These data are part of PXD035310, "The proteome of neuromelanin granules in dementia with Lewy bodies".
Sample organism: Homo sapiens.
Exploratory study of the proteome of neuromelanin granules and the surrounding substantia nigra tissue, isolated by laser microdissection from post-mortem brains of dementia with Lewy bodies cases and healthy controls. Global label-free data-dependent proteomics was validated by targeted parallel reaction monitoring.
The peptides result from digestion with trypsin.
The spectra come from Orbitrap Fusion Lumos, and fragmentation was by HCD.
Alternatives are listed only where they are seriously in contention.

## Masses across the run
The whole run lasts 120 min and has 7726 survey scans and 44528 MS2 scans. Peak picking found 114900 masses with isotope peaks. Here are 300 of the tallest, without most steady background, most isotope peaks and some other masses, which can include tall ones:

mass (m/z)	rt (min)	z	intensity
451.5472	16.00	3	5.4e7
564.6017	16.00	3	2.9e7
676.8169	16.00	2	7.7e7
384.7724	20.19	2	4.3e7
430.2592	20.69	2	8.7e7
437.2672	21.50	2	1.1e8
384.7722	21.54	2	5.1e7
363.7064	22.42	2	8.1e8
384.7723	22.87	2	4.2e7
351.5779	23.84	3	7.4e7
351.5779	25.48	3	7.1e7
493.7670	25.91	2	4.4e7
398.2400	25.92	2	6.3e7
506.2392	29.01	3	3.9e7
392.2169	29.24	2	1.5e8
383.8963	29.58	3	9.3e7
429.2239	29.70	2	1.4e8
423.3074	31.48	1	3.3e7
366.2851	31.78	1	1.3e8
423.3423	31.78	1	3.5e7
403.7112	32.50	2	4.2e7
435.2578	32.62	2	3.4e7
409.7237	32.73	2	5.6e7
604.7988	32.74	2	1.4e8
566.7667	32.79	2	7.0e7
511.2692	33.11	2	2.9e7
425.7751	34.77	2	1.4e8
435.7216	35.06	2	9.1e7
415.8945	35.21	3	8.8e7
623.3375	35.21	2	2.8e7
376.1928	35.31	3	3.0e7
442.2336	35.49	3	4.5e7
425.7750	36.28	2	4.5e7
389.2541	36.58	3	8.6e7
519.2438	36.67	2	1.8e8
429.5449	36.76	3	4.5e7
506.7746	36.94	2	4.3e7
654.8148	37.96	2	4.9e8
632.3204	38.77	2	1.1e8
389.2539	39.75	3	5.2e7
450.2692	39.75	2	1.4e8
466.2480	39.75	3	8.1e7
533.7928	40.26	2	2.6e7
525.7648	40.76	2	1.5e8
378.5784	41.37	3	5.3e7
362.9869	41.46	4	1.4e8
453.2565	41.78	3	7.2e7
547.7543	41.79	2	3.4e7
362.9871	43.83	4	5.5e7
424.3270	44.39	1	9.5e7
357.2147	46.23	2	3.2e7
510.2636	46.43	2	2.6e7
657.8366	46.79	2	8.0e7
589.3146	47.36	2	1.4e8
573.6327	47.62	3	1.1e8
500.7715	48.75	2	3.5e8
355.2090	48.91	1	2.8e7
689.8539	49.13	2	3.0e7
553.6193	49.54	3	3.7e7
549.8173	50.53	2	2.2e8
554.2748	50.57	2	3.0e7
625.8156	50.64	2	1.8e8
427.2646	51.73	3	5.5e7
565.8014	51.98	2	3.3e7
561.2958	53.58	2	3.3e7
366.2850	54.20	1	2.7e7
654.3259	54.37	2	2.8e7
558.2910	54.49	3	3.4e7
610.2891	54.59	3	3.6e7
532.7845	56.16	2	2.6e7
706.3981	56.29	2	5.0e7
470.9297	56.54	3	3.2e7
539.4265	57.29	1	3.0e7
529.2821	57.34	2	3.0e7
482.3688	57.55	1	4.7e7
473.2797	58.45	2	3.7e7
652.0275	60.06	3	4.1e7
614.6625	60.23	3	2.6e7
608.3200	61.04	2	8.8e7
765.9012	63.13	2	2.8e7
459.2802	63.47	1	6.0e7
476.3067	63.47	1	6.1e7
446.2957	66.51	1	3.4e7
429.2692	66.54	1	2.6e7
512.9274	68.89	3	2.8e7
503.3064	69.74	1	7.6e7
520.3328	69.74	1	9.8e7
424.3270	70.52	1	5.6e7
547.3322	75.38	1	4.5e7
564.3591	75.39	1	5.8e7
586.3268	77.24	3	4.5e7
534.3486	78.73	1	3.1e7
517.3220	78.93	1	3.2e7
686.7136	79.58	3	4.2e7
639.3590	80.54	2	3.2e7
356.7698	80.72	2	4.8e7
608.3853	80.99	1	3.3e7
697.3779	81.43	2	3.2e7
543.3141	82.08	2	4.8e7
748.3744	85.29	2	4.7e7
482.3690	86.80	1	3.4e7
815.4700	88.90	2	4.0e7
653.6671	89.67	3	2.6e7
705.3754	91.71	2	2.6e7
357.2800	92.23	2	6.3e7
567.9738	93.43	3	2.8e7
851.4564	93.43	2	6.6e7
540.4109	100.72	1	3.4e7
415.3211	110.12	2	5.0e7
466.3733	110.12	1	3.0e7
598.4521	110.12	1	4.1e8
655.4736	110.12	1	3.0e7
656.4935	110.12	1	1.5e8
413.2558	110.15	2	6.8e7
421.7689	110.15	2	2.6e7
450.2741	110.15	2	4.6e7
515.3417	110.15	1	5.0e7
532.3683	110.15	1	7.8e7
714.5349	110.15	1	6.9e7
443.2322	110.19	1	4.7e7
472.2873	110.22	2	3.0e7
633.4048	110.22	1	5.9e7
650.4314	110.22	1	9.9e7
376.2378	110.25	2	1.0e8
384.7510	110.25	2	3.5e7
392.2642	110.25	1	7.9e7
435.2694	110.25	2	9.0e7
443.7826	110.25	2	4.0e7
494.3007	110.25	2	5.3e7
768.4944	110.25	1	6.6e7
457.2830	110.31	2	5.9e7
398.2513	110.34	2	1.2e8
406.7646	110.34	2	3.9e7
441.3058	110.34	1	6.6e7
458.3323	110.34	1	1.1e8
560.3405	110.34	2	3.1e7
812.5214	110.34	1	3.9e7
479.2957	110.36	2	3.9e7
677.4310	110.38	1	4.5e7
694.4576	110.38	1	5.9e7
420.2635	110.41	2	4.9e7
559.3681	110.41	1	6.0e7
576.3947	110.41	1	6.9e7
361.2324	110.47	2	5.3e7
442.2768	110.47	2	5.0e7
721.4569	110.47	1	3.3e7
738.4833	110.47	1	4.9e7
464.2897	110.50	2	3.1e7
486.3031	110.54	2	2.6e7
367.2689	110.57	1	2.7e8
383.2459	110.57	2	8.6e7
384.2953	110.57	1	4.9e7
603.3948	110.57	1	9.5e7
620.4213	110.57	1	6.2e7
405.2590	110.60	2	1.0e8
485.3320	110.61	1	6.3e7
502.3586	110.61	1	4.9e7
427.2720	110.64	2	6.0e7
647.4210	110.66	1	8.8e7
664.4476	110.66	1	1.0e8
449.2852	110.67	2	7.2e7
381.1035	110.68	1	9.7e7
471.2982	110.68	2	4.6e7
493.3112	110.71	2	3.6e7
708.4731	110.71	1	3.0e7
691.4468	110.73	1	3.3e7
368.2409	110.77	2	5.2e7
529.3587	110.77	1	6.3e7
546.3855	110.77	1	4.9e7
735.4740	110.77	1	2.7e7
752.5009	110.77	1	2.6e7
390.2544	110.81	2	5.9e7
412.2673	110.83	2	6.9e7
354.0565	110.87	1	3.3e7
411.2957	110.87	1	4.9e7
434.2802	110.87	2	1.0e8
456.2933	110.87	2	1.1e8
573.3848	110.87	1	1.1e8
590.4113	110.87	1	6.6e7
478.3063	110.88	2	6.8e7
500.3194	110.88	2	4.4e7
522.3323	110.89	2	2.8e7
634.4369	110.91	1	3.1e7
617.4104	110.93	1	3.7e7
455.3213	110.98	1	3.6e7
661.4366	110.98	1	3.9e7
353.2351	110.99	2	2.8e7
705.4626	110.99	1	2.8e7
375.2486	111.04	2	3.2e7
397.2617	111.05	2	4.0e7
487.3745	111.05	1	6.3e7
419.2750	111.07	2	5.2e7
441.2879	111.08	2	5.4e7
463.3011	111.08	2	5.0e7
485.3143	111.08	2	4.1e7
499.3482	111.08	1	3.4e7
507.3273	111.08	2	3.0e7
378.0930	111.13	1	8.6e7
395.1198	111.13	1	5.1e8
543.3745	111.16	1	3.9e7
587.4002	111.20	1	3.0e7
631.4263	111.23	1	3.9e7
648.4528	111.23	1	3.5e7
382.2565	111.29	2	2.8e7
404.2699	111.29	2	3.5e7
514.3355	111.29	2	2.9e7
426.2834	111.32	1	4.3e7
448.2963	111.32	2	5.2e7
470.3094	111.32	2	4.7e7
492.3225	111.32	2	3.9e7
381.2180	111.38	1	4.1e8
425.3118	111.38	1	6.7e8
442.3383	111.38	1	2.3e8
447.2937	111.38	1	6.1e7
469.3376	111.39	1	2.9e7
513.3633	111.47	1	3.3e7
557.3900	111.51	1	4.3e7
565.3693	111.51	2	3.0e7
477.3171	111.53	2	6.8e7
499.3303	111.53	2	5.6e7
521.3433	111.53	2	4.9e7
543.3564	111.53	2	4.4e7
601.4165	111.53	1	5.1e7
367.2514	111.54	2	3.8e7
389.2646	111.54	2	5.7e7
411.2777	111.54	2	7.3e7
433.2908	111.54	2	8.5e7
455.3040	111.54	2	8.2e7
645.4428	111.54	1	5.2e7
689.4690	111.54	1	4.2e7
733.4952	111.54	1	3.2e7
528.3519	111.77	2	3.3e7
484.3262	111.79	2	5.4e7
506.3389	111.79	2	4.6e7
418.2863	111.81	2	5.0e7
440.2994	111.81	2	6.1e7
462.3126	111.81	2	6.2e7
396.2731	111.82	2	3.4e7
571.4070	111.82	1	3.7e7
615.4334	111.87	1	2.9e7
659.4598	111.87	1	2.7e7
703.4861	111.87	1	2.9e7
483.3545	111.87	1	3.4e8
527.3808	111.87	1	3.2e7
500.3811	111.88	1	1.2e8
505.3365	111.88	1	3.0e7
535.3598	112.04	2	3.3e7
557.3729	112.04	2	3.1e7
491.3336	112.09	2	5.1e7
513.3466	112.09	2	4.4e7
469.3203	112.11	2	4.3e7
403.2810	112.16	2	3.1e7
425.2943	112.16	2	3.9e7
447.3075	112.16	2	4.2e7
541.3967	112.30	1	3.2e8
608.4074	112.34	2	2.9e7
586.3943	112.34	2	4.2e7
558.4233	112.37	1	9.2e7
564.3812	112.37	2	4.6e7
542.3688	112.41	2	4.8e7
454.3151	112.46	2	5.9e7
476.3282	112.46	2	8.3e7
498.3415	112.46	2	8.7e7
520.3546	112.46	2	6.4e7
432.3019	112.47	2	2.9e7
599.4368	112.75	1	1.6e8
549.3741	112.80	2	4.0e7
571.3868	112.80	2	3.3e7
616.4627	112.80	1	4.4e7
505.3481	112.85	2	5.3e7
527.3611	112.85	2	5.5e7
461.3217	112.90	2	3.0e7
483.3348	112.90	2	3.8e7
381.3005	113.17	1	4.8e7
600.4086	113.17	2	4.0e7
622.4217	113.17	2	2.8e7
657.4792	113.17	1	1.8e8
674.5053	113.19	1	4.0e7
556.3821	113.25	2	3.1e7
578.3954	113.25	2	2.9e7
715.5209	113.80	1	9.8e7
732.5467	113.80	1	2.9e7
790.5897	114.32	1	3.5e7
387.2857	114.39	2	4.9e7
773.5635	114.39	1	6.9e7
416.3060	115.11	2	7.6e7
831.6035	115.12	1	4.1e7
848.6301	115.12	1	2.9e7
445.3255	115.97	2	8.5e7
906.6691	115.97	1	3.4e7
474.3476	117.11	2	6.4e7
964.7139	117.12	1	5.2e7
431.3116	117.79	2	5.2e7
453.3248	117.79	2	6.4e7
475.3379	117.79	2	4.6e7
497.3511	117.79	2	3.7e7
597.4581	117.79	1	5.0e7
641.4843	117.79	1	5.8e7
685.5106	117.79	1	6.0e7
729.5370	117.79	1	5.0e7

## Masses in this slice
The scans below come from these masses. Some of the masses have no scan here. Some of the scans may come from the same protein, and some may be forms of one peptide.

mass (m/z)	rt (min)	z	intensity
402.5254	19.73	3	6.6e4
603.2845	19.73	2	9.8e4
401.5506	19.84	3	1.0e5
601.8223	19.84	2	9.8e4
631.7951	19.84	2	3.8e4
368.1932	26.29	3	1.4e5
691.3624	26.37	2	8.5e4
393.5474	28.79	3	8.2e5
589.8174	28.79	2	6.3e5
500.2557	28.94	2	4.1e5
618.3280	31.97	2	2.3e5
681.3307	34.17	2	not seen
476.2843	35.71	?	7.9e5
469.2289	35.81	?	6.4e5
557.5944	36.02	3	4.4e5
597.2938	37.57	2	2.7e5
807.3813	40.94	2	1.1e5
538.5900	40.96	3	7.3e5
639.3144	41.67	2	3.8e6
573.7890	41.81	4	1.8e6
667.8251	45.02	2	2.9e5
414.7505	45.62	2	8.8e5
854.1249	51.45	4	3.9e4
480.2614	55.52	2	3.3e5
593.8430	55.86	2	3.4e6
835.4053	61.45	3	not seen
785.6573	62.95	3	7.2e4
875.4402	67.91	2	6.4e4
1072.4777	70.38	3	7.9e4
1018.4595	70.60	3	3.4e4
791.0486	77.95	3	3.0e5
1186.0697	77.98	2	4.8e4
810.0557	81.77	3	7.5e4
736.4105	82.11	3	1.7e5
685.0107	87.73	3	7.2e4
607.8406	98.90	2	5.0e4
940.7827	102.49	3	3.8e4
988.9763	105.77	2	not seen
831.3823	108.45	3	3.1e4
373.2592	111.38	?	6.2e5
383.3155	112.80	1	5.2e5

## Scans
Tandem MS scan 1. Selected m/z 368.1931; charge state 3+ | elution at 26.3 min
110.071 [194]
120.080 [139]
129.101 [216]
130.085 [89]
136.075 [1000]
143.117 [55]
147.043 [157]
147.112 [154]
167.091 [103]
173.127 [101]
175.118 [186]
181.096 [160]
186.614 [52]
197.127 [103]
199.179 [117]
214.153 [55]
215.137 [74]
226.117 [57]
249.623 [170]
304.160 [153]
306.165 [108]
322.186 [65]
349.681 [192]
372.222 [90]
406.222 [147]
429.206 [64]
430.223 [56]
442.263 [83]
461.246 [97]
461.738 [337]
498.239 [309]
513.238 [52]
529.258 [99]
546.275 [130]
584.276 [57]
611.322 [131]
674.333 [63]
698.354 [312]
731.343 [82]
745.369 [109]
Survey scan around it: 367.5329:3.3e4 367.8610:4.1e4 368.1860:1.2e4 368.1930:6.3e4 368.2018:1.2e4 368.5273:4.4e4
Candidate peptides:
#1 YQLSIH[Carbamidomethyl]ER | moderate
Peak assignments: 110.071: immonium H; 136.075: immonium Y; 175.118: y1; 249.623: y3(2+); 304.160: y2; 306.165: y4(2+); 349.681: y5(2+); 406.222: y6(2+); 442.263: internal-QLSI; 461.246: y7-18(2+); 461.738: y7-17(2+); 498.239: y3; 611.322: y4; 698.354: y5

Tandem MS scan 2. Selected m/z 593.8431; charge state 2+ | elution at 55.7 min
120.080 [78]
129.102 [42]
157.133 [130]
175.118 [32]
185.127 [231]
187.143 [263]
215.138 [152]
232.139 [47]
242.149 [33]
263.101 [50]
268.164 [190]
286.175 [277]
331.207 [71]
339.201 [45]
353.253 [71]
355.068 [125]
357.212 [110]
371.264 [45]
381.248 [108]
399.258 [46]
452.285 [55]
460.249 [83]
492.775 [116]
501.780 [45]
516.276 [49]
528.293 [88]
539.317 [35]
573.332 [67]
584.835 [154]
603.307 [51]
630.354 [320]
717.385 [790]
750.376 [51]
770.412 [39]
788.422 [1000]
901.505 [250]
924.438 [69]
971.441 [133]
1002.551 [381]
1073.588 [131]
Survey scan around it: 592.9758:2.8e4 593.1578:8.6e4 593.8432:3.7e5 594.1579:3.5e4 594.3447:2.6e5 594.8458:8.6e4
Candidate peptides:
#1 IATLASGLEVGR | very high
Peak assignments: 157.133: a2; 175.118: y1; 185.127: b2; 187.143: internal-TL-28; 215.138: internal-TL; 232.139: y2; 268.164: b3-18; 286.175: b3; 331.207: y3; 357.212: internal-ATLA; 371.264: a4; 381.248: b4-18; 399.258: b4; 452.285: b5-18; 460.249: y4; 492.775: y10-18(2+); 501.780: y10(2+); 528.293: y11-18(2+); 539.317: b6-18; 573.332: y5; 584.835: prec-18(2+); 630.354: y6; 717.385: y7; 770.412: y8-18; 788.422: y8; 901.505: y9; 1002.551: y10; 1073.588: y11

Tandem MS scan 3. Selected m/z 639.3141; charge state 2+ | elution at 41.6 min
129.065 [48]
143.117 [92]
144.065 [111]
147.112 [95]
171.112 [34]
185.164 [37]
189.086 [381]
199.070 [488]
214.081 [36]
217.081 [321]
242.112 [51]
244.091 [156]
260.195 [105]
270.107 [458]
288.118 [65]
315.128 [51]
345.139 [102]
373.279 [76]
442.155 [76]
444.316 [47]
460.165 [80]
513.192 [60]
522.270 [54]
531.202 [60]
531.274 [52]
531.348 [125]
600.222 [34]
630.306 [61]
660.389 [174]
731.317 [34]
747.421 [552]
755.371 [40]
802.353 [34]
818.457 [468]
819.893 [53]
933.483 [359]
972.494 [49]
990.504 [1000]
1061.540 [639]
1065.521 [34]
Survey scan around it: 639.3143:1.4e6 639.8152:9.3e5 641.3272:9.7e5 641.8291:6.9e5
Candidate peptides:
#1 DTAGDASESALLK | very high
Peak assignments: 129.065: internal-AG; 147.112: y1; 189.086: a2; 199.070: b2-18; 217.081: b2; 244.091: internal-AGD; 260.195: y2; 270.107: b3-18; 288.118: b3; 315.128: internal-AGDA; 345.139: b4; 373.279: y3; 442.155: b5-18; 444.316: y4; 460.165: b5; 513.192: b6-18; 522.270: y11-18(2+); 531.202: b6; 531.274: y11(2+); 531.348: y5; 600.222: b7-18; 630.306: prec-18(2+); 660.389: y6; 747.421: y7; 818.457: y8; 933.483: y9; 972.494: y10-18; 990.504: y10; 1061.540: y11

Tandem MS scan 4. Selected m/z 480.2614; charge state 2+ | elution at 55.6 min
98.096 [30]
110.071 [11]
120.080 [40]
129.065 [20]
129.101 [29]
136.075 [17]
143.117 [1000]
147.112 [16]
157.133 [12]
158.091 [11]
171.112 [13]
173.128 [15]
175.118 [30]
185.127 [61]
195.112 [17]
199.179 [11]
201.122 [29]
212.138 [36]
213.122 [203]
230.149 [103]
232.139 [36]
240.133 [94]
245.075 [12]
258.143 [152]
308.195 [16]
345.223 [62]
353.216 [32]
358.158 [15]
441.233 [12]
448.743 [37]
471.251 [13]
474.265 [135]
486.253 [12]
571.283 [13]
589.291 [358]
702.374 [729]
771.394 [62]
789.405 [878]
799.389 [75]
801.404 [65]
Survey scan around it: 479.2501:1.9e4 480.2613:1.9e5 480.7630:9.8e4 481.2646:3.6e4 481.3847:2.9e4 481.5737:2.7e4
Candidate peptides:
#1 [Carbamidomethyl]-LSLDELGR | moderate
Peak assignments: 143.117: a1; 158.091: y1-17; 171.112: b1; 173.128: internal-SL-28; 175.118: y1; 201.122: internal-SL; 230.149: a2; 232.139: y2; 240.133: b2-18; 245.075: internal-DE; 258.143: b2; 345.223: y3; 353.216: b3-18; 358.158: internal-LDE; 471.251: prec-18(2+); 474.265: y4; 486.253: b4; 571.283: y5-18; 589.291: y5; 702.374: y6; 771.394: y7-18; 789.405: y7

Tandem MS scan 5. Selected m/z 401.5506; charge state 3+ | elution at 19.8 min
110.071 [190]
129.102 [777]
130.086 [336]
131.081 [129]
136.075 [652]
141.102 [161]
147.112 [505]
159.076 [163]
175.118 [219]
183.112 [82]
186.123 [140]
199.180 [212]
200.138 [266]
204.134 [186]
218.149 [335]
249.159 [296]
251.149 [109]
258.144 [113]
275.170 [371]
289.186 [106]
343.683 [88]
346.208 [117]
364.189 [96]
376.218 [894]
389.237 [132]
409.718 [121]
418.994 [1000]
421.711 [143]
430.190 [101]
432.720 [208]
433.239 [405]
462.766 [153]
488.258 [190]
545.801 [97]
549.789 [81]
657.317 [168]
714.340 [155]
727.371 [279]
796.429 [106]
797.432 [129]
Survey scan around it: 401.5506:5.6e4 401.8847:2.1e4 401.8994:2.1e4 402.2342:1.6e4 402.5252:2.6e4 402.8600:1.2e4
Candidate peptides:
#1 NLK[Carbamidomethyl]EDGISAAK | very low
#2 [Carbamidomethyl]-NLKEDGISAAK | very low
#3 NLKED[Carbamidomethyl]GISAAK | very low
#4 NLKE[Carbamidomethyl]DGISAAK | very low
Peak assignments (first sequence): 129.102: y1-18; 130.086: y1-17; 147.112: y1; 200.138: a2; 218.149: y2; 258.144: internal-GIS; 289.186: y3; 376.218: y4; 430.190: internal-K[Carbamidomethyl]ED; 488.258: y9(2+); 657.317: b5; 714.340: b6

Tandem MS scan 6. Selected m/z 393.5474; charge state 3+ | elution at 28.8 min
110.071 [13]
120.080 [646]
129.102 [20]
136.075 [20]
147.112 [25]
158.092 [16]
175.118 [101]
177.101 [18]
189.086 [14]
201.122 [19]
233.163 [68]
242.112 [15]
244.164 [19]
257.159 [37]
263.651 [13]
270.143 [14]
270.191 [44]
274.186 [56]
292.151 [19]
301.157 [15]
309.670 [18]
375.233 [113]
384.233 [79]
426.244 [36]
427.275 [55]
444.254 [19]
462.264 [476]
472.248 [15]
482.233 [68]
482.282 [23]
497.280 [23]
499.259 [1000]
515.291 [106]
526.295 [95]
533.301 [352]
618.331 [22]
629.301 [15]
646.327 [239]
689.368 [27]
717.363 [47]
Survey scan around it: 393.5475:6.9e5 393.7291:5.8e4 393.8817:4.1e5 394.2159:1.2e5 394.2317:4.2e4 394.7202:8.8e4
Candidate peptides:
#1 RLNDFASTVR | very high
Peak assignments: 120.080: immonium F; 158.092: y1-17; 175.118: y1; 189.086: internal-ST; 201.122: internal-TV; 257.159: y2-17; 270.191: b2; 274.186: y2; 375.233: y3; 384.233: b3; 444.254: y4-18; 462.264: y4; 482.233: b4-17; 499.259: b4; 515.291: y5-18; 533.301: y5; 618.331: a5; 629.301: b5-17; 646.327: b5; 689.368: a6; 717.363: b6

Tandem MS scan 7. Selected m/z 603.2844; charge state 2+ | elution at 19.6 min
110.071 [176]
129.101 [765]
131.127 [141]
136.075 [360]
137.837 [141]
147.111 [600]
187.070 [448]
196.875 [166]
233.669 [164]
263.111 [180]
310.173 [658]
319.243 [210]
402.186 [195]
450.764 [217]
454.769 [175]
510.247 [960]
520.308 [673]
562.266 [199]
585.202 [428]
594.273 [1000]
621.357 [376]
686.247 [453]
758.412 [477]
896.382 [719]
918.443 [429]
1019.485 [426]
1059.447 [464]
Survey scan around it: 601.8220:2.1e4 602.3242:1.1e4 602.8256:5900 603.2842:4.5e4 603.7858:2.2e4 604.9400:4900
Candidate peptides:
#1 GETC[Carbamidomethyl]HTPLYK | very high
Peak assignments: 110.071: immonium H; 129.101: y1-18; 136.075: immonium Y; 147.111: y1; 187.070: b2; 310.173: y2; 510.247: y8(2+); 520.308: y4; 585.202: b5; 594.273: prec-18(2+); 621.357: y5; 686.247: b6; 758.412: y6; 896.382: b8; 918.443: y7; 1019.485: y8; 1059.447: b9

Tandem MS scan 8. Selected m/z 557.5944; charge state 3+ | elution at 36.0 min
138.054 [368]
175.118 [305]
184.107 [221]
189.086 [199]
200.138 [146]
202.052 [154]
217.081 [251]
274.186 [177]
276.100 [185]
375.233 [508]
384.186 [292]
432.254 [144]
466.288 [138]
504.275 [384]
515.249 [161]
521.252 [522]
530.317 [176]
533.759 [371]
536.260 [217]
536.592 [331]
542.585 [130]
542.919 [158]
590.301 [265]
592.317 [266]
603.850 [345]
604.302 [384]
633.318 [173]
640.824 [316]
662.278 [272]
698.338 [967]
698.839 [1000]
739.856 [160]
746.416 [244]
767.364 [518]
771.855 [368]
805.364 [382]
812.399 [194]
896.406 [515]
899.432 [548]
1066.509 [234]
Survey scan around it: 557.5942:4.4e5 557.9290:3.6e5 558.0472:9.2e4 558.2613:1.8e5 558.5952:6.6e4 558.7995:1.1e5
Candidate peptides:
#1 [Carbamidomethyl]-AM[Oxidation]DTLGIEYGDKER | high
Peak assignments: 175.118: y1; 189.086: internal-DT-28; 217.081: internal-DT; 276.100: b2; 384.186: y6(2+); 432.254: y3; 533.759: y9(2+); 536.260: prec-64(3+); 536.592: prec-64(3+) iso1; 590.301: y10(2+); 604.302: y5; 640.824: y11(2+); 662.278: b6; 698.338: y12(2+); 698.839: y12(2+) iso1; 739.856: y13-64(2+); 767.364: y6; 771.855: y13(2+); 896.406: y7; 1066.509: y9

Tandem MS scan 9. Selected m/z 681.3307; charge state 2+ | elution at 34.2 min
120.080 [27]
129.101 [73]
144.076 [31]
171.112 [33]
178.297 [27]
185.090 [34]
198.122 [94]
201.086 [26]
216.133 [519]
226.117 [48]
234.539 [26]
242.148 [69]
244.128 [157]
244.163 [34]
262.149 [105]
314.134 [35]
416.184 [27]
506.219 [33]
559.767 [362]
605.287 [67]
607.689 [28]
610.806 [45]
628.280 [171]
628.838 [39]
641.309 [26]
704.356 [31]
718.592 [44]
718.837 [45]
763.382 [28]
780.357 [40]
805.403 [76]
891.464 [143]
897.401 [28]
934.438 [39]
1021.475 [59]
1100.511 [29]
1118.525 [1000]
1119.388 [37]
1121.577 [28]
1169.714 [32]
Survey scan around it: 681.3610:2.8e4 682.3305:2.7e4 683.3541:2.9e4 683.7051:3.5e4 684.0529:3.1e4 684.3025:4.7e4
Candidate peptides: unknown

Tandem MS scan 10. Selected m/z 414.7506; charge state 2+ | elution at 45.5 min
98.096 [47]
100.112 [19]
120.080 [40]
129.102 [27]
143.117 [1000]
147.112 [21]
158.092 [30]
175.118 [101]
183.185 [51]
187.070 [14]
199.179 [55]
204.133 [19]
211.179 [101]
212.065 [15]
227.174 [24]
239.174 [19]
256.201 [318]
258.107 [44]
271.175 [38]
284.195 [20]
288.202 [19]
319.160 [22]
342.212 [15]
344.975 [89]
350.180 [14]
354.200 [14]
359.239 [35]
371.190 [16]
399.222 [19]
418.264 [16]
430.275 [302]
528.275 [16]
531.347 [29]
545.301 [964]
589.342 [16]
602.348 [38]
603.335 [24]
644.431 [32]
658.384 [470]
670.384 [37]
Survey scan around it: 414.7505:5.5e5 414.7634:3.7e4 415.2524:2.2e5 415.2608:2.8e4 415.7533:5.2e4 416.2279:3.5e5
Candidate peptides:
#1 [Carbamidomethyl]-IIDAALR | high
Peak assignments: 143.117: a1; 158.092: y1-17; 175.118: y1; 187.070: internal-DA; 256.201: a2; 258.107: internal-DAA; 271.175: y2-17; 284.195: b2; 288.202: y2; 342.212: y3-17; 359.239: y3; 371.190: internal-IDAA; 399.222: b3; 430.275: y4; 528.275: y5-17; 545.301: y5; 658.384: y6

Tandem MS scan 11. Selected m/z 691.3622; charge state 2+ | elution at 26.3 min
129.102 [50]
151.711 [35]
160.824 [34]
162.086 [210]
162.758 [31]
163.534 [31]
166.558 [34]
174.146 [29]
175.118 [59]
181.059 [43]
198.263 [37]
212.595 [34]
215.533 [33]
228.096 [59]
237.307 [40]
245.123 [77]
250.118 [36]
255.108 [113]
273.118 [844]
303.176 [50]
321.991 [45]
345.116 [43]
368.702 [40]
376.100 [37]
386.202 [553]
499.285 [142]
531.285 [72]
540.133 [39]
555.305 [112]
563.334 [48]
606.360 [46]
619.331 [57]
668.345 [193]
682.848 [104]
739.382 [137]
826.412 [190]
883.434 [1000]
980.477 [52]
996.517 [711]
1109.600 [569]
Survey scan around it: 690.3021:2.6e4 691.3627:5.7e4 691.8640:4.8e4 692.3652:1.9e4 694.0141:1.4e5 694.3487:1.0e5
Candidate peptides:
#1 KEQLDSGHRPSK | low
Peak assignments: 129.102: y1-18; 386.202: b3; 499.285: b4; 682.848: prec-17(2+); 883.434: y8; 996.517: y9

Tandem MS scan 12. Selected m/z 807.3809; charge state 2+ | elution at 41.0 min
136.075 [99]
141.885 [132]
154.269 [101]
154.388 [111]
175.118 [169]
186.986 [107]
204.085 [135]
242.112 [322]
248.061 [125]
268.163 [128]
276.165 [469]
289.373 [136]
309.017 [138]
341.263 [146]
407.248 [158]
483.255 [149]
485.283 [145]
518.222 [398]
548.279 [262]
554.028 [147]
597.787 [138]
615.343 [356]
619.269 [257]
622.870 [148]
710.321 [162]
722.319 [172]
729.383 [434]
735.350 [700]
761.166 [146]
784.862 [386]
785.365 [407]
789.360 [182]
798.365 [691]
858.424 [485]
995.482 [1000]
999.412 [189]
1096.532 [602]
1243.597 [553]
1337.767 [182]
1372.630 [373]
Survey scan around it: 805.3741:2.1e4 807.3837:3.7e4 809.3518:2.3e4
Candidate peptides:
#1 [Carbamidomethyl]-SPEFTHENPLETR | high
Peak assignments: 175.118: y1; 242.112: b2; 276.165: y2; 518.222: b4; 615.343: y5; 619.269: b5; 729.383: y6; 735.350: y12(2+); 798.365: prec-18(2+); 858.424: y7; 995.482: y8; 999.412: b8; 1096.532: y9; 1243.597: y10; 1372.630: y11

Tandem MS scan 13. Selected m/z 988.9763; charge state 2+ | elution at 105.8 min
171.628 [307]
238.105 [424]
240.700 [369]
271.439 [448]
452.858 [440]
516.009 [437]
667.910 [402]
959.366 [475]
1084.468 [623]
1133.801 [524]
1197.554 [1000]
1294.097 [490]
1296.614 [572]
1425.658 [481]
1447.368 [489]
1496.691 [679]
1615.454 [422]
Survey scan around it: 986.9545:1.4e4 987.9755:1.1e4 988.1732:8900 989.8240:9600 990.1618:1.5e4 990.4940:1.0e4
Candidate peptides:
#1 LGFYAEVLFDTC[Carbamidomethyl]GITDR | high
Peak assignments: 1084.468: y9; 1197.554: y10; 1296.614: y11; 1425.658: y12; 1496.691: y13

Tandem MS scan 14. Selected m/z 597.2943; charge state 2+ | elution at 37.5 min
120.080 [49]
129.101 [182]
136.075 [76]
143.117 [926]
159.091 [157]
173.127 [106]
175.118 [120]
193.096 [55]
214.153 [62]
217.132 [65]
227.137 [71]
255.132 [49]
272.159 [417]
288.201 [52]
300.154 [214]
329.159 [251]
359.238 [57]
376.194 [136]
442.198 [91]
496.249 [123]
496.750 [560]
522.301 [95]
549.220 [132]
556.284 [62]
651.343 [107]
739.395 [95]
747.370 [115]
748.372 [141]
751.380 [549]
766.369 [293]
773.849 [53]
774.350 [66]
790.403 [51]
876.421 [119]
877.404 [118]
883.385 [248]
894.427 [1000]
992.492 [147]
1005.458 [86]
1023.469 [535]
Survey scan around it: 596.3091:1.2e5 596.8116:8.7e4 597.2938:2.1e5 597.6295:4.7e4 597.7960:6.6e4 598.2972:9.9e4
Candidate peptides:
#1 [Carbamidomethyl]-LEQDEYALR | moderate
Peak assignments: 136.075: immonium Y; 143.117: a1; 175.118: y1; 272.159: a2; 288.201: y2; 300.154: b2; 359.238: y3; 522.301: y4; 651.343: y5; 766.369: y6; 876.421: y7-18; 877.404: y7-17; 894.427: y7; 1005.458: y8-18; 1023.469: y8

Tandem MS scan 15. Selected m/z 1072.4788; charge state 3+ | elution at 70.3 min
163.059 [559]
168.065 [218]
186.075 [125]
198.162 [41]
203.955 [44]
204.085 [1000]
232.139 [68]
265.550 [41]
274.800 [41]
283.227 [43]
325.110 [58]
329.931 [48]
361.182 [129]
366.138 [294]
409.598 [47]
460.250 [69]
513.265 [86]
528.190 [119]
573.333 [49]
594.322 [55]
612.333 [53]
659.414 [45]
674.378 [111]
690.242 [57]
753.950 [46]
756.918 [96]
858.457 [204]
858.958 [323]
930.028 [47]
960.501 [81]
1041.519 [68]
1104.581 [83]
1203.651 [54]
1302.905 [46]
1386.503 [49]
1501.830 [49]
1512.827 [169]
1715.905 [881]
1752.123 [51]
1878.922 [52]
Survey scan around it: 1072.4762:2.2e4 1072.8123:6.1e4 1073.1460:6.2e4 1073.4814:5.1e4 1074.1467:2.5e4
Candidate peptides:
#1 VDGQLVN[Glycan:HexNAc2Hex8]LTLVEGR | high
Peak assignments: 168.065: oxonium HexNAc-2H2O; 186.075: oxonium HexNAc-H2O; 204.085: oxonium HexNAc; 232.139: y2; 361.182: y3; 366.138: oxonium HexHexNAc; 460.250: y4; 513.265: b5; 528.190: oxonium Hex2HexNAc; 573.333: y5; 594.322: b6-18; 612.333: b6; 674.378: y6; 756.918: Y0(2+); 858.457: Y1(2+); 858.958: Y1(2+) iso1; 1512.827: Y0; 1715.905: Y1

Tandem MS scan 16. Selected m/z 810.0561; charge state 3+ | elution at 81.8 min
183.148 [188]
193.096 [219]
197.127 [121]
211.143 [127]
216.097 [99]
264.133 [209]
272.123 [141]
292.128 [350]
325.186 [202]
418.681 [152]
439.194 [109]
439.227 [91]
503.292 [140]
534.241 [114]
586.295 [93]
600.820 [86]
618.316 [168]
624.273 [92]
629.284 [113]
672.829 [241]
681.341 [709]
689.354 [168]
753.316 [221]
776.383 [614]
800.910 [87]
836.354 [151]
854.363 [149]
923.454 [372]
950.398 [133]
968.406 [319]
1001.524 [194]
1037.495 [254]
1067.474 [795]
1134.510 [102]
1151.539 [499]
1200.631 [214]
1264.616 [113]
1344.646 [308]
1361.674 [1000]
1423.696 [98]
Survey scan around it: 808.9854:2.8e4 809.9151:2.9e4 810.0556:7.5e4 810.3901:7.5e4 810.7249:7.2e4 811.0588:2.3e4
Candidate peptides:
#1 [Carbamidomethyl]-YAFGQETNVPLNNFSADQVTR | moderate
Peak assignments: 183.148: internal-PL-28; 193.096: a1; 197.127: internal-VP; 211.143: internal-PL; 216.097: internal-TN; 264.133: a2; 292.128: b2; 325.186: internal-PLN; 439.194: b3; 439.227: internal-PLNN; 503.292: y4; 586.295: internal-PLNNF; 618.316: y5; 624.273: b5; 672.829: y12-17(2+); 681.341: y12(2+); 689.354: y6; 753.316: b6; 776.383: y7; 836.354: b7-18; 854.363: b7; 923.454: y8; 950.398: b8-18; 968.406: b8; 1037.495: y9; 1067.474: b9; 1134.510: y10-17; 1151.539: y10; 1264.616: y11; 1344.646: y12-17; 1361.674: y12

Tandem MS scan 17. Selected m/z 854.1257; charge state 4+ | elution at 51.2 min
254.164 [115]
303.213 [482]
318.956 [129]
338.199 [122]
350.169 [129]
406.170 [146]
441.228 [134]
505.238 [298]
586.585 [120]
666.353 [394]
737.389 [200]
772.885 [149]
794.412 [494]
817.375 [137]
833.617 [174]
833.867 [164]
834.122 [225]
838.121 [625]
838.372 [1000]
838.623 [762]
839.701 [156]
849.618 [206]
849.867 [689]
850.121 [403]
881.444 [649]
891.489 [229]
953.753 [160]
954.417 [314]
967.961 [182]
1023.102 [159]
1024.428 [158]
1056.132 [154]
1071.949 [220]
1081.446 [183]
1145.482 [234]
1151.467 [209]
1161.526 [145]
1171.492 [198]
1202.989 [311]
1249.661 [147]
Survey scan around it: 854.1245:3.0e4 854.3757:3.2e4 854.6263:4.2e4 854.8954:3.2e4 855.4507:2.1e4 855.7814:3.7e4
Candidate peptides:
#1 M[Oxidation]TVAHM[Oxidation]WFDNQIHEADTTEDQSGATFDKR | high
Peak assignments: 303.213: y2; 441.228: y8(2+); 666.353: y5; 737.389: y6; 794.412: y7; 838.121: prec-64(4+); 838.372: prec-64(4+) iso1; 838.623: prec-64(4+) iso2; 849.618: prec-18(4+); 849.867: prec-17(4+); 850.121: prec-17(4+) iso1; 881.444: y8; 954.417: y17(2+); 1071.949: b18-18(2+); 1145.482: b19(2+); 1151.467: b9; 1202.989: b20(2+)

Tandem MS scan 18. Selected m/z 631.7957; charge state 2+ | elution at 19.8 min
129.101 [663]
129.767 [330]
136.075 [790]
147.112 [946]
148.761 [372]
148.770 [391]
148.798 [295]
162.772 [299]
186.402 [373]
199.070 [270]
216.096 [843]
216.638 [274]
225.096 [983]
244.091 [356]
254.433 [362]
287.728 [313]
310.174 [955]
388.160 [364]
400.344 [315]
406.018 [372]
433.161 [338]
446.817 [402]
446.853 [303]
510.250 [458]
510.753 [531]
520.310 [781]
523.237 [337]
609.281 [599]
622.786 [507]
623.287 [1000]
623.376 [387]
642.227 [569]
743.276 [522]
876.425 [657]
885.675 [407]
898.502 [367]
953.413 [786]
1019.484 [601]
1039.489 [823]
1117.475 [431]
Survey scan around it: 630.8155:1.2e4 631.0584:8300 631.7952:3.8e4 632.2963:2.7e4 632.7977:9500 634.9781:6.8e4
Compared with scan 7, this peptide measures about 57.02 Da heavier. Recurring here: that scan's y1, y2, y4, y8 and y8(2+). Moved by the same mass: scan 7's b2 to 244.091, b5 to 642.227, b6 to 743.276, b8 to 953.413.
Candidate peptides:
#1 [Carbamidomethyl]-GETC[Carbamidomethyl]HTPLYK | low
#2 GE[Carbamidomethyl]TC[Carbamidomethyl]HTPLYK | very low
Peak assignments (first sequence): 129.101: y1-18; 136.075: immonium Y; 147.112: y1; 216.096: a2; 244.091: b2; 310.174: y2; 510.250: y8(2+); 510.753: y8(2+) iso1; 520.310: y4; 622.786: prec-18(2+); 642.227: b5; 743.276: b6; 953.413: b8; 1019.484: y8

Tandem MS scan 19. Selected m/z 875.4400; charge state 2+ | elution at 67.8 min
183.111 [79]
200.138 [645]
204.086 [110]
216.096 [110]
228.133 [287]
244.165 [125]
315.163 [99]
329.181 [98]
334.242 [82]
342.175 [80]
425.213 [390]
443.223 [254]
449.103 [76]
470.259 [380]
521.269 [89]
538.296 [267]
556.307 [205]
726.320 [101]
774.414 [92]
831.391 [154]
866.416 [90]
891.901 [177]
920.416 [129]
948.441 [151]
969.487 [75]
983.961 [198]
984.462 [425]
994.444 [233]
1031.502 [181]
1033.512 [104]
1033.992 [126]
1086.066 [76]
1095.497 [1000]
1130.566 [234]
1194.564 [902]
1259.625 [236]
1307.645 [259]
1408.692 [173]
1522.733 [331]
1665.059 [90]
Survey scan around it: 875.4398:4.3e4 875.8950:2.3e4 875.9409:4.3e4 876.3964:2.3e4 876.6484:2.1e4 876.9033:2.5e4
Candidate peptides:
#1 [Carbamidomethyl]-GINTLVTYDM[Oxidation]VPEPK | low
Peak assignments: 200.138: a2; 216.096: internal-NT; 228.133: b2; 244.165: y2; 329.181: internal-INT; 342.175: b3; 425.213: b4-18; 443.223: b4; 470.259: y4; 538.296: b5-18; 556.307: b5; 831.391: y7; 994.444: y8; 1031.502: y9-64; 1095.497: y9; 1130.566: y10-64; 1194.564: y10; 1307.645: y11; 1408.692: y12; 1522.733: y13

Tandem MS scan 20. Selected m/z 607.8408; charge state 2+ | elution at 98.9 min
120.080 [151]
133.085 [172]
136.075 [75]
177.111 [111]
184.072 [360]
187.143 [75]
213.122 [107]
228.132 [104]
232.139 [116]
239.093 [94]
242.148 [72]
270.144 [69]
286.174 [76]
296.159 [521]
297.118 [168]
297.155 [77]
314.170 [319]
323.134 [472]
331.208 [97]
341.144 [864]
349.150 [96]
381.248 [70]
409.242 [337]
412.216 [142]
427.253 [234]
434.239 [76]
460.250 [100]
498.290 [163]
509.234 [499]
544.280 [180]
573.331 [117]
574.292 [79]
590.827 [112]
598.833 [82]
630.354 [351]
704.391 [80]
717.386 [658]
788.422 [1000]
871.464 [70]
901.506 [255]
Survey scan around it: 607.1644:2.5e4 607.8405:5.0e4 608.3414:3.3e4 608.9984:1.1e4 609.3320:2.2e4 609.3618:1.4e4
Relative to scan 2, this peptide measures about 28.00 Da heavier. Shared peaks include scan 2's y2, y3, y4, y5, y6, y7, y8 and y9. Shifted by that mass: that scan's b2 to 213.122, b3 to 314.170, b4 to 427.253.
Candidate peptides:
#1 [Formyl]-IATLASGLEVGR | high
Peak assignments: 213.122: b2; 232.139: y2; 286.174: a3; 296.159: b3-18; 314.170: b3; 331.208: y3; 409.242: b4-18; 427.253: b4; 460.250: y4; 498.290: b5; 573.331: y5; 598.833: prec-18(2+); 630.354: y6; 717.386: y7; 788.422: y8; 901.506: y9

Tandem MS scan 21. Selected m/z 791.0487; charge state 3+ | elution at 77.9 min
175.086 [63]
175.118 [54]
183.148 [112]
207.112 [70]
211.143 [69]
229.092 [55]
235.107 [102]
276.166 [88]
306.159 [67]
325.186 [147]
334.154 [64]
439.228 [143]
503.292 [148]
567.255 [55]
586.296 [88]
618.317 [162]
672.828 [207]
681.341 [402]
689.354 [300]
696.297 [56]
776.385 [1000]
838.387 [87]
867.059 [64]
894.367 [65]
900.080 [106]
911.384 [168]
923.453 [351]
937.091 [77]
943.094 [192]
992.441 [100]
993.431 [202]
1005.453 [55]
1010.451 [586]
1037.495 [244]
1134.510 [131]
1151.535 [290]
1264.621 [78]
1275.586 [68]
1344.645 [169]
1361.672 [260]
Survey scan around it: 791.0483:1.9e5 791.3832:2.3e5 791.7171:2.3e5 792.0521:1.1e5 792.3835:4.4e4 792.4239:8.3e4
Candidate peptides:
#1 YAFGQETNVPLNNFSADQVTR | very high
Peak assignments: 175.118: y1; 183.148: internal-PL-28; 207.112: a2; 211.143: internal-PL; 229.092: internal-NN; 235.107: b2; 276.166: y2; 325.186: internal-PLN; 439.228: internal-PLNN; 503.292: y4; 567.255: b5; 586.296: internal-PLNNF; 618.317: y5; 672.828: y12-17(2+); 681.341: y12(2+); 689.354: y6; 696.297: b6; 776.385: y7; 911.384: b8; 923.453: y8; 992.441: b9-18; 993.431: b9-17; 1010.451: b9; 1037.495: y9; 1134.510: y10-17; 1151.535: y10; 1264.621: y11; 1344.645: y12-17; 1361.672: y12

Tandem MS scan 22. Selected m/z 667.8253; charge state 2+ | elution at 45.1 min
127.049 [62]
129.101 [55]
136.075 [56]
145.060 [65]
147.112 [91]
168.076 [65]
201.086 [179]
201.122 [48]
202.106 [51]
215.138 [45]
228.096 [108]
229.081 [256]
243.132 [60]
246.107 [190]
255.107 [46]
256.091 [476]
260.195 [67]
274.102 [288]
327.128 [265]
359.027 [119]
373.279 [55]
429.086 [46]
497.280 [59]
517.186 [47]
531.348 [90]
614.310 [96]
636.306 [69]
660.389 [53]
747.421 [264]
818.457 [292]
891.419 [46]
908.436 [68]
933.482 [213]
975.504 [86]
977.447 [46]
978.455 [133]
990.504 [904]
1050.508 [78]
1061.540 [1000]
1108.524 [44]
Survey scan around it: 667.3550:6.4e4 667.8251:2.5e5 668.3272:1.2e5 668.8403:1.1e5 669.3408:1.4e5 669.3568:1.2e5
Compared with scan 3, the neutral mass is about 57.02 Da heavier. Shared peaks include scan 3's y3, y5, y6, y7, y8, y9, y10 and y11. Moved by the same mass: scan 3's b2 to 274.102, b5 to 517.186.
Candidate peptides:
#1 [Carbamidomethyl]-DTAGDASESALLK | moderate
#2 D[Carbamidomethyl]TAGDASESALLK | very low
Peak assignments (first sequence): 129.101: y1-18; 145.060: a1; 147.112: y1; 246.107: a2; 256.091: b2-18; 260.195: y2; 274.102: b2; 327.128: b3-18; 373.279: y3; 517.186: b5; 531.348: y5; 660.389: y6; 747.421: y7; 818.457: y8; 933.482: y9; 990.504: y10; 1061.540: y11

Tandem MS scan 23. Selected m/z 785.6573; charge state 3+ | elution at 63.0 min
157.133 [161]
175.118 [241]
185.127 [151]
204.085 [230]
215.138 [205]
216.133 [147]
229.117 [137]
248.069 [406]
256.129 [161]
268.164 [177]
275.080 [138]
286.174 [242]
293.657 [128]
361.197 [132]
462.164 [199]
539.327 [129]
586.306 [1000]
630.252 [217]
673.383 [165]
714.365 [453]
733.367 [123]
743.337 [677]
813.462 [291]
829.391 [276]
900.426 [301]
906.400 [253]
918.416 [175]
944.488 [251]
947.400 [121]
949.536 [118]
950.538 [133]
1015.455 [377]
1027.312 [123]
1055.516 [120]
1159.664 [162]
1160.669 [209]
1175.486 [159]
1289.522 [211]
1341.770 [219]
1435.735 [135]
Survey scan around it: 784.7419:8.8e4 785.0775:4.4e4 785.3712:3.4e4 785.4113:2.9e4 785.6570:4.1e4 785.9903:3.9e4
Candidate peptides:
#1 SC[Carbamidomethyl]VDPALYC[Carbamidomethyl]NC[Carbamidomethyl]DADQPQWR | very high
Peak assignments: 157.133: internal-AL-28; 175.118: y1; 185.127: internal-AL; 248.069: b2; 275.080: internal-C[Carbamidomethyl]N; 293.657: y4(2+); 361.197: y2; 462.164: b4; 586.306: y4; 630.252: b6; 714.365: y5; 743.337: b7; 829.391: y6; 900.426: y7; 906.400: b8; 947.400: y15(2+); 1015.455: y8; 1175.486: y9; 1289.522: y10

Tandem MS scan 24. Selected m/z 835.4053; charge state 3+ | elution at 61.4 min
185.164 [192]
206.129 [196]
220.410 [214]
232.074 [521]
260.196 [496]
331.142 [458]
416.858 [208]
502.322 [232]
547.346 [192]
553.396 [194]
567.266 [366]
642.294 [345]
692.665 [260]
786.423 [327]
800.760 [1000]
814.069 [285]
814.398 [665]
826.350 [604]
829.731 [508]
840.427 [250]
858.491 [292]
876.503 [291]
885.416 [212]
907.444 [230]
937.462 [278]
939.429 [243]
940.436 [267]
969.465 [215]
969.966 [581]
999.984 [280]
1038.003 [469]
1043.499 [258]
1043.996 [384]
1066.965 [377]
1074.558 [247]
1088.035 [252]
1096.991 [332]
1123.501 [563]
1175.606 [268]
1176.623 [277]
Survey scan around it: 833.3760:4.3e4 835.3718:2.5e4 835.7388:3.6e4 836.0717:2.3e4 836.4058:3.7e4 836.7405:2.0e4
Candidate peptides:
#1 AC[Carbamidomethyl]VVHGSDLKDM[Oxidation]TSEQLDEILK | very high
Peak assignments: 232.074: b2; 260.196: y2; 331.142: b3; 502.322: y4; 567.266: b5; 814.069: prec-64(3+); 814.398: prec-64(3+) iso1; 826.350: b8; 829.731: prec-17(3+); 858.491: y7; 937.462: y17-64(2+); 939.429: b9; 940.436: b9 iso1; 969.465: y17(2+); 1038.003: y18(2+); 1074.558: y9; 1175.606: y10

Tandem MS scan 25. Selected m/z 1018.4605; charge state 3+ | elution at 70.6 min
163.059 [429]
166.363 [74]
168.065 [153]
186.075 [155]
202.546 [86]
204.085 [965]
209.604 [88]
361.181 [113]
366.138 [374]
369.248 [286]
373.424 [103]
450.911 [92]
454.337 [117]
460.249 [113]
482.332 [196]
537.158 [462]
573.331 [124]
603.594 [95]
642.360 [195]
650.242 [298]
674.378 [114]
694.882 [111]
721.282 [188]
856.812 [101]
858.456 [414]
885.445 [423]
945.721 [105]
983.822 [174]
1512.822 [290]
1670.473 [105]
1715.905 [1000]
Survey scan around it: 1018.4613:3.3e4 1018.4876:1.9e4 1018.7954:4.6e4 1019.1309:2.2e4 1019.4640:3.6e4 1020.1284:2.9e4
Candidate peptides:
#1 VDGQLVN[Glycan:HexNAc2Hex7]LTLVEGR | high
Peak assignments: 168.065: oxonium HexNAc-2H2O; 186.075: oxonium HexNAc-H2O; 204.085: oxonium HexNAc; 361.181: y3; 366.138: oxonium HexHexNAc; 460.249: y4; 573.331: y5; 674.378: y6; 858.456: Y1(2+); 1512.822: Y0; 1715.905: Y1

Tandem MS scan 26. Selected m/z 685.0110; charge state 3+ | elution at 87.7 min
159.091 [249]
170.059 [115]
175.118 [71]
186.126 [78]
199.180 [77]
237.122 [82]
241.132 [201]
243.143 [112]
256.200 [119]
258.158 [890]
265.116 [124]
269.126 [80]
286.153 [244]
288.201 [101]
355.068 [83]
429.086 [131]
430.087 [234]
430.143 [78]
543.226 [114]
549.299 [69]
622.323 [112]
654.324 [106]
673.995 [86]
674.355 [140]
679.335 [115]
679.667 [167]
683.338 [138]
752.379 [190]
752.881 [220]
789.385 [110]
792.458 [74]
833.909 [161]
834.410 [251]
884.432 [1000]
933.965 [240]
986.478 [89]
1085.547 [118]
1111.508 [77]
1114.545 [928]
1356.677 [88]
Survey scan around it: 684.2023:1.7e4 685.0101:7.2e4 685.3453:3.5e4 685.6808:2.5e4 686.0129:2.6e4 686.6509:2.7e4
Candidate peptides:
#1 WVTYFNKPDIDAWELR | very high
Peak assignments: 159.091: immonium W; 175.118: y1; 237.122: internal-TY-28; 243.143: internal-NK; 258.158: a2; 265.116: internal-TY; 286.153: b2; 288.201: y2; 674.355: y5; 679.335: prec-17(3+); 679.667: prec-17(3+) iso1; 752.379: y12(2+); 752.881: y12(2+) iso1; 789.385: y6; 833.909: y13(2+); 834.410: y13(2+) iso1; 884.432: y14(2+); 933.965: y15(2+); 1114.545: y9; 1356.677: y11

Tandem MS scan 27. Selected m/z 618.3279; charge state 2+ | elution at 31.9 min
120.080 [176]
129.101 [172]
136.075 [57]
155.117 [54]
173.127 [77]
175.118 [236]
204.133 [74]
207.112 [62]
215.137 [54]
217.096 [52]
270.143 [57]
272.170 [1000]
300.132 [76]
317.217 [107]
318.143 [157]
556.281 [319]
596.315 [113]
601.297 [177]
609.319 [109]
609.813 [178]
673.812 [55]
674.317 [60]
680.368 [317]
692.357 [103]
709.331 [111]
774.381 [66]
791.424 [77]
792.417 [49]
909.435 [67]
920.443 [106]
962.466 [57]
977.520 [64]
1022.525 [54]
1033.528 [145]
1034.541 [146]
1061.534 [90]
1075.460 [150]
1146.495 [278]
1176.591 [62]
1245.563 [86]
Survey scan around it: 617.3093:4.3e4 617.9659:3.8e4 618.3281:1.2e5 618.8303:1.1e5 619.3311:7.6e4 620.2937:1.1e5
Compared with scan 6, the neutral mass is about 57.02 Da heavier. Recurring here: that scan's y1. Moved by the same mass: that scan's b4 to 556.281, b6 to 774.381.
Candidate peptides:
#1 [Carbamidomethyl]-RLNDFASTVR | moderate
Peak assignments: 120.080: immonium F; 175.118: y1; 556.281: b4; 609.319: prec-18(2+); 609.813: prec-17(2+); 680.368: y6; 774.381: b6; 909.435: y8; 962.466: b8; 1022.525: y9; 1061.534: b9

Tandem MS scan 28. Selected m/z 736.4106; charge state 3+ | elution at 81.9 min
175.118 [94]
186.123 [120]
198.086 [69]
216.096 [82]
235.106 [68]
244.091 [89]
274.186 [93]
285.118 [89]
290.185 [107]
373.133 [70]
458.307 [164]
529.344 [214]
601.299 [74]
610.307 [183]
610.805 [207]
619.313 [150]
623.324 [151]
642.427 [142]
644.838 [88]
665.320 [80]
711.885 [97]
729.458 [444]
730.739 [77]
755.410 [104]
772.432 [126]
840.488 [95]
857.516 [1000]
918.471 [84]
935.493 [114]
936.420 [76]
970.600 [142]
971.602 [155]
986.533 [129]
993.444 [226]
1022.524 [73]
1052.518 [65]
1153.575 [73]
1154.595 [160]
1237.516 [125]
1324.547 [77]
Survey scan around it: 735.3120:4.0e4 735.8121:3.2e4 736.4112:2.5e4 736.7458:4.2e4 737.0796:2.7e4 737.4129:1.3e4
Candidate peptides:
#1 [Carbamidomethyl]-QYKPVVYSNTIQSLAAIVR | moderate
#2 QYK[Carbamidomethyl]PVVYSNTIQSLAAIVR | very low
Peak assignments (first sequence): 175.118: y1; 198.086: internal-NT-18; 216.096: internal-NT; 274.186: y2; 458.307: y4; 529.344: y5; 610.307: b10-18(2+); 610.805: b10-18(2+) iso1; 619.313: b10(2+); 642.427: y6; 729.458: y7; 730.739: prec-17(3+); 755.410: b6-17; 772.432: b6; 840.488: y8-17; 857.516: y8; 918.471: b7-17; 935.493: b7; 970.600: y9; 971.602: y9 iso1; 1022.524: b8

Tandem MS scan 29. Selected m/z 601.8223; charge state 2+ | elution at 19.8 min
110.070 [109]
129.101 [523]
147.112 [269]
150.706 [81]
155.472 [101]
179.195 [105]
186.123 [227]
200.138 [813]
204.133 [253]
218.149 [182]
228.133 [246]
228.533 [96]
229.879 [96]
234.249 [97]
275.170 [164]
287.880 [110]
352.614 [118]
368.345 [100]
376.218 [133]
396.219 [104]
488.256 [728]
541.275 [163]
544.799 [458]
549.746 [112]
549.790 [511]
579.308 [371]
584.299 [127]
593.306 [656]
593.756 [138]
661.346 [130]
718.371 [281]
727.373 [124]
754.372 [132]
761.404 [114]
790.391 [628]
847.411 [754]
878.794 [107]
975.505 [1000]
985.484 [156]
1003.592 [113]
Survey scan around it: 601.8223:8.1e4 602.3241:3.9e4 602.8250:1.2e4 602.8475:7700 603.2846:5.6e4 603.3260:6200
Candidate peptides:
#1 NLK[Carbamidomethyl]EDGISAAK | low
#2 NLKED[Carbamidomethyl]GISAAK | very low
#3 NLKE[Carbamidomethyl]DGISAAK | very low
Peak assignments (first sequence): 129.101: y1-18; 147.112: y1; 200.138: a2; 218.149: y2; 228.133: b2; 376.218: y4; 396.219: b3-17; 488.256: y9(2+); 544.799: y10(2+); 593.306: prec-17(2+); 661.346: y7; 790.391: y8; 975.505: y9; 985.484: b9

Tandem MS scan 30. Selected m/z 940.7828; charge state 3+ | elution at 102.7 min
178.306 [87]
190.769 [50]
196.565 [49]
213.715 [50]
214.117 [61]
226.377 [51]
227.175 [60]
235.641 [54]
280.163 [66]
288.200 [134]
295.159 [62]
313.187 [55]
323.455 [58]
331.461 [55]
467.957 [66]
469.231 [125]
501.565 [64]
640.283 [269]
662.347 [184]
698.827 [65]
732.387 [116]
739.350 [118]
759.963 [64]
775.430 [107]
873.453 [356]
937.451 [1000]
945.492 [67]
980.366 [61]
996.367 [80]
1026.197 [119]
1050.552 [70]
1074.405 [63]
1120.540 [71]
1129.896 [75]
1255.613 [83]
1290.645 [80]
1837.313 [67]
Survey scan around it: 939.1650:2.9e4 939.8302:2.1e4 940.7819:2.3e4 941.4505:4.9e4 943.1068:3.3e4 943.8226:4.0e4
Candidate peptides:
#1 TTFVNVIASGQFNEDM[Oxidation]IPTVGFNM[Oxidation]R | high
Peak assignments: 214.117: internal-VN; 313.187: internal-VNV; 469.231: y8(2+); 640.283: y5; 662.347: b6; 739.350: y6; 775.430: b7; 873.453: y8-64; 937.451: y8

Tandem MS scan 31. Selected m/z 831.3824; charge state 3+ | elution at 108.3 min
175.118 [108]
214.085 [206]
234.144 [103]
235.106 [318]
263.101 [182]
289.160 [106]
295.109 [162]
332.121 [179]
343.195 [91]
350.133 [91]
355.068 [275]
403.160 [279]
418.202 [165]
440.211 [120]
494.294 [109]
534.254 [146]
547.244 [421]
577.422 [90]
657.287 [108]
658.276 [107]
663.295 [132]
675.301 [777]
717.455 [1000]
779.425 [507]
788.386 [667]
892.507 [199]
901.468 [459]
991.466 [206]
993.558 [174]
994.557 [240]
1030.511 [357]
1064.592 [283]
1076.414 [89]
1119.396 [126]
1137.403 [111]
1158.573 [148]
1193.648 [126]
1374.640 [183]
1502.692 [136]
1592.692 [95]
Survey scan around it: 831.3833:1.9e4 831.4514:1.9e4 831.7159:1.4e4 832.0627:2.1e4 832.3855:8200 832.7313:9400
Candidate peptides:
#1 FM[Oxidation]YDSFDNTYQATIGIDFLSK | high
Peak assignments: 234.144: y2; 295.109: b2; 494.294: y4; 779.425: y7; 892.507: y8; 993.558: y9; 1064.592: y10; 1119.396: b9-18; 1137.403: b9
Probably co-isolated: DFSALESQLQDTQELLQEENR (3+, m/z 831.73): 175.118: y1; 263.101: b2; 289.160: y2; 350.133: b3; 418.202: y3; 534.254: b5; 547.244: y4; 663.295: b6; 675.301: y5; 788.386: y6; 901.468: y7; 991.466: b9; 1030.511: y8; 1158.573: y9; 1374.640: y11; 1502.692: y12; 1592.692: b14

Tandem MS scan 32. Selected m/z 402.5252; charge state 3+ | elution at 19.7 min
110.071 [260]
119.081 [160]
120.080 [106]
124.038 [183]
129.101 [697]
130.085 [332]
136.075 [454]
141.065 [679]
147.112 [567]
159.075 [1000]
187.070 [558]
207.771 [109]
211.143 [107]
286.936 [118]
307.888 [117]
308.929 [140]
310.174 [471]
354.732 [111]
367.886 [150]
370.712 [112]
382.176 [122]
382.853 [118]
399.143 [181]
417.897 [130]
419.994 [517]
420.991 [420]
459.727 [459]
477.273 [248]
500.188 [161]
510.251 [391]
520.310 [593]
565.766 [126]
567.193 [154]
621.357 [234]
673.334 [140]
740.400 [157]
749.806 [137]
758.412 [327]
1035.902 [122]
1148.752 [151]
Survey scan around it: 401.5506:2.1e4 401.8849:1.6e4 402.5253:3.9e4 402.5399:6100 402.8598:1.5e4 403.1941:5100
Same neutral mass as scan 7, in a different charge state and at about the same time. Recurring here: scan 7's b2, y1, y2, y4, y5, y6 and y8(2+).
Candidate peptides:
#1 GETC[Carbamidomethyl]HTPLYK | very high
Peak assignments: 110.071: immonium H; 129.101: y1-18; 130.085: y1-17; 136.075: immonium Y; 147.112: y1; 159.075: a2; 187.070: b2; 211.143: internal-PL; 310.174: y2; 399.143: internal-TC[Carbamidomethyl]H; 459.727: y7(2+); 500.188: internal-TC[Carbamidomethyl]HT; 510.251: y8(2+); 520.310: y4; 565.766: y9-18(2+); 567.193: b5-18; 621.357: y5; 740.400: y6-18; 758.412: y6

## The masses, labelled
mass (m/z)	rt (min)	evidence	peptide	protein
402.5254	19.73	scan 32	GETC[Carbamidomethyl]HTPLYK	CNTNAP1
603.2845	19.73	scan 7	GETC[Carbamidomethyl]HTPLYK	CNTNAP1
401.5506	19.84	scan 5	NLK[Carbamidomethyl]EDGISAAK (only a guess)	GNAO1, if the peptide is right
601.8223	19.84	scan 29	NLK[Carbamidomethyl]EDGISAAK (only a guess)	GNAO1, if the peptide is right
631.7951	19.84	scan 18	[Carbamidomethyl]-GETC[Carbamidomethyl]HTPLYK (uncertain)	CNTNAP1, if the peptide is right
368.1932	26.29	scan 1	YQLSIH[Carbamidomethyl]ER (uncertain)	ATP1A2, if the peptide is right
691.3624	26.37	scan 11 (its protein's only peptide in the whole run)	KEQLDSGHRPSK (uncertain)	RETREG1, if the peptide is right (rests on one peptide)
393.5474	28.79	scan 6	RLNDFASTVR	COX5A
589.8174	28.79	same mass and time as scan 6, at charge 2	RLNDFASTVR	COX5A
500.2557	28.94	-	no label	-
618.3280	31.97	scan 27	[Carbamidomethyl]-RLNDFASTVR (uncertain)	COX5A, if the peptide is right
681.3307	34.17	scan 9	no label	-
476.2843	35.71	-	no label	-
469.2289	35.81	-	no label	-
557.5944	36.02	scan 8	[Carbamidomethyl]-AM[Oxidation]DTLGIEYGDKER	GNAO1
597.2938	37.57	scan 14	[Carbamidomethyl]-LEQDEYALR (uncertain)	HADHB, if the peptide is right
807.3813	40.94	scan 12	[Carbamidomethyl]-SPEFTHENPLETR	ATP1A2
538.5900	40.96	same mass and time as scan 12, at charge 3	[Carbamidomethyl]-SPEFTHENPLETR	ATP1A2
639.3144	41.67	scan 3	DTAGDASESALLK	ATP1A2
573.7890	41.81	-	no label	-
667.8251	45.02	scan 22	[Carbamidomethyl]-DTAGDASESALLK (uncertain)	ATP1A2, if the peptide is right
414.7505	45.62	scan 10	[Carbamidomethyl]-IIDAALR	COX5A
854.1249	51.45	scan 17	M[Oxidation]TVAHM[Oxidation]WFDNQIHEADTTEDQSGATFDKR	ATP1A2
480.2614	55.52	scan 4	[Carbamidomethyl]-LSLDELGR (uncertain)	ATP1A2, if the peptide is right
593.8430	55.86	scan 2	IATLASGLEVGR	ATP1A2
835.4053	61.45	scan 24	AC[Carbamidomethyl]VVHGSDLKDM[Oxidation]TSEQLDEILK	ATP1A2
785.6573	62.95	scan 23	SC[Carbamidomethyl]VDPALYC[Carbamidomethyl]NC[Carbamidomethyl]DADQPQWR	CNTNAP1
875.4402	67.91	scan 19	[Carbamidomethyl]-GINTLVTYDM[Oxidation]VPEPK (uncertain)	COX5A, if the peptide is right
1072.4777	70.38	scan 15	VDGQLVN[Glycan:HexNAc2Hex8]LTLVEGR	CNTNAP1
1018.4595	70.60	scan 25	VDGQLVN[Glycan:HexNAc2Hex7]LTLVEGR	CNTNAP1
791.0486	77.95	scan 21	YAFGQETNVPLNNFSADQVTR	NDUFA2
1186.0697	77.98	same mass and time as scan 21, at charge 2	YAFGQETNVPLNNFSADQVTR	NDUFA2
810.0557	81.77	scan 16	[Carbamidomethyl]-YAFGQETNVPLNNFSADQVTR (uncertain)	NDUFA2, if the peptide is right
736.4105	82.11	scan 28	[Carbamidomethyl]-QYKPVVYSNTIQSLAAIVR (uncertain)	GNAO1, if the peptide is right
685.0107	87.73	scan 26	WVTYFNKPDIDAWELR	COX5A
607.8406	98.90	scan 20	[Formyl]-IATLASGLEVGR	ATP1A2
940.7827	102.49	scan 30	TTFVNVIASGQFNEDM[Oxidation]IPTVGFNM[Oxidation]R	ARL8A
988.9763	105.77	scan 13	LGFYAEVLFDTC[Carbamidomethyl]GITDR	CNTNAP1
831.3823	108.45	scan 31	FM[Oxidation]YDSFDNTYQATIGIDFLSK	RAB6A (or a close relative)
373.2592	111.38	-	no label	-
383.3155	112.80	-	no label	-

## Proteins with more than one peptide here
- Scans 2, 3, 12, 17, 20 and 24: 5 peptides of Sodium/potassium-transporting ATPase subunit alpha-2 (ATP1A2, P50993). These scans cover residues 226-238, 268-279, 384-412, 444-456 and 659-680 of its 1020 residues. Scans 1, 4 and 22 may belong here too.
- Scans 6, 10 and 26: 3 peptides of Cytochrome c oxidase subunit 5A, mitochondrial (COX5A, P20674). These scans cover residues 56-71, 88-94 and 98-107 of its 150 residues. Scans 19 and 27 may belong here too.
- Scans 7, 13, 15, 23, 25 and 32: 4 peptides of Contactin-associated protein 1 (CNTNAP1, P78357). These scans cover residues 512-525, 527-543, 573-582 and 722-740 of its 1384 residues. Scan 18 may belong here too.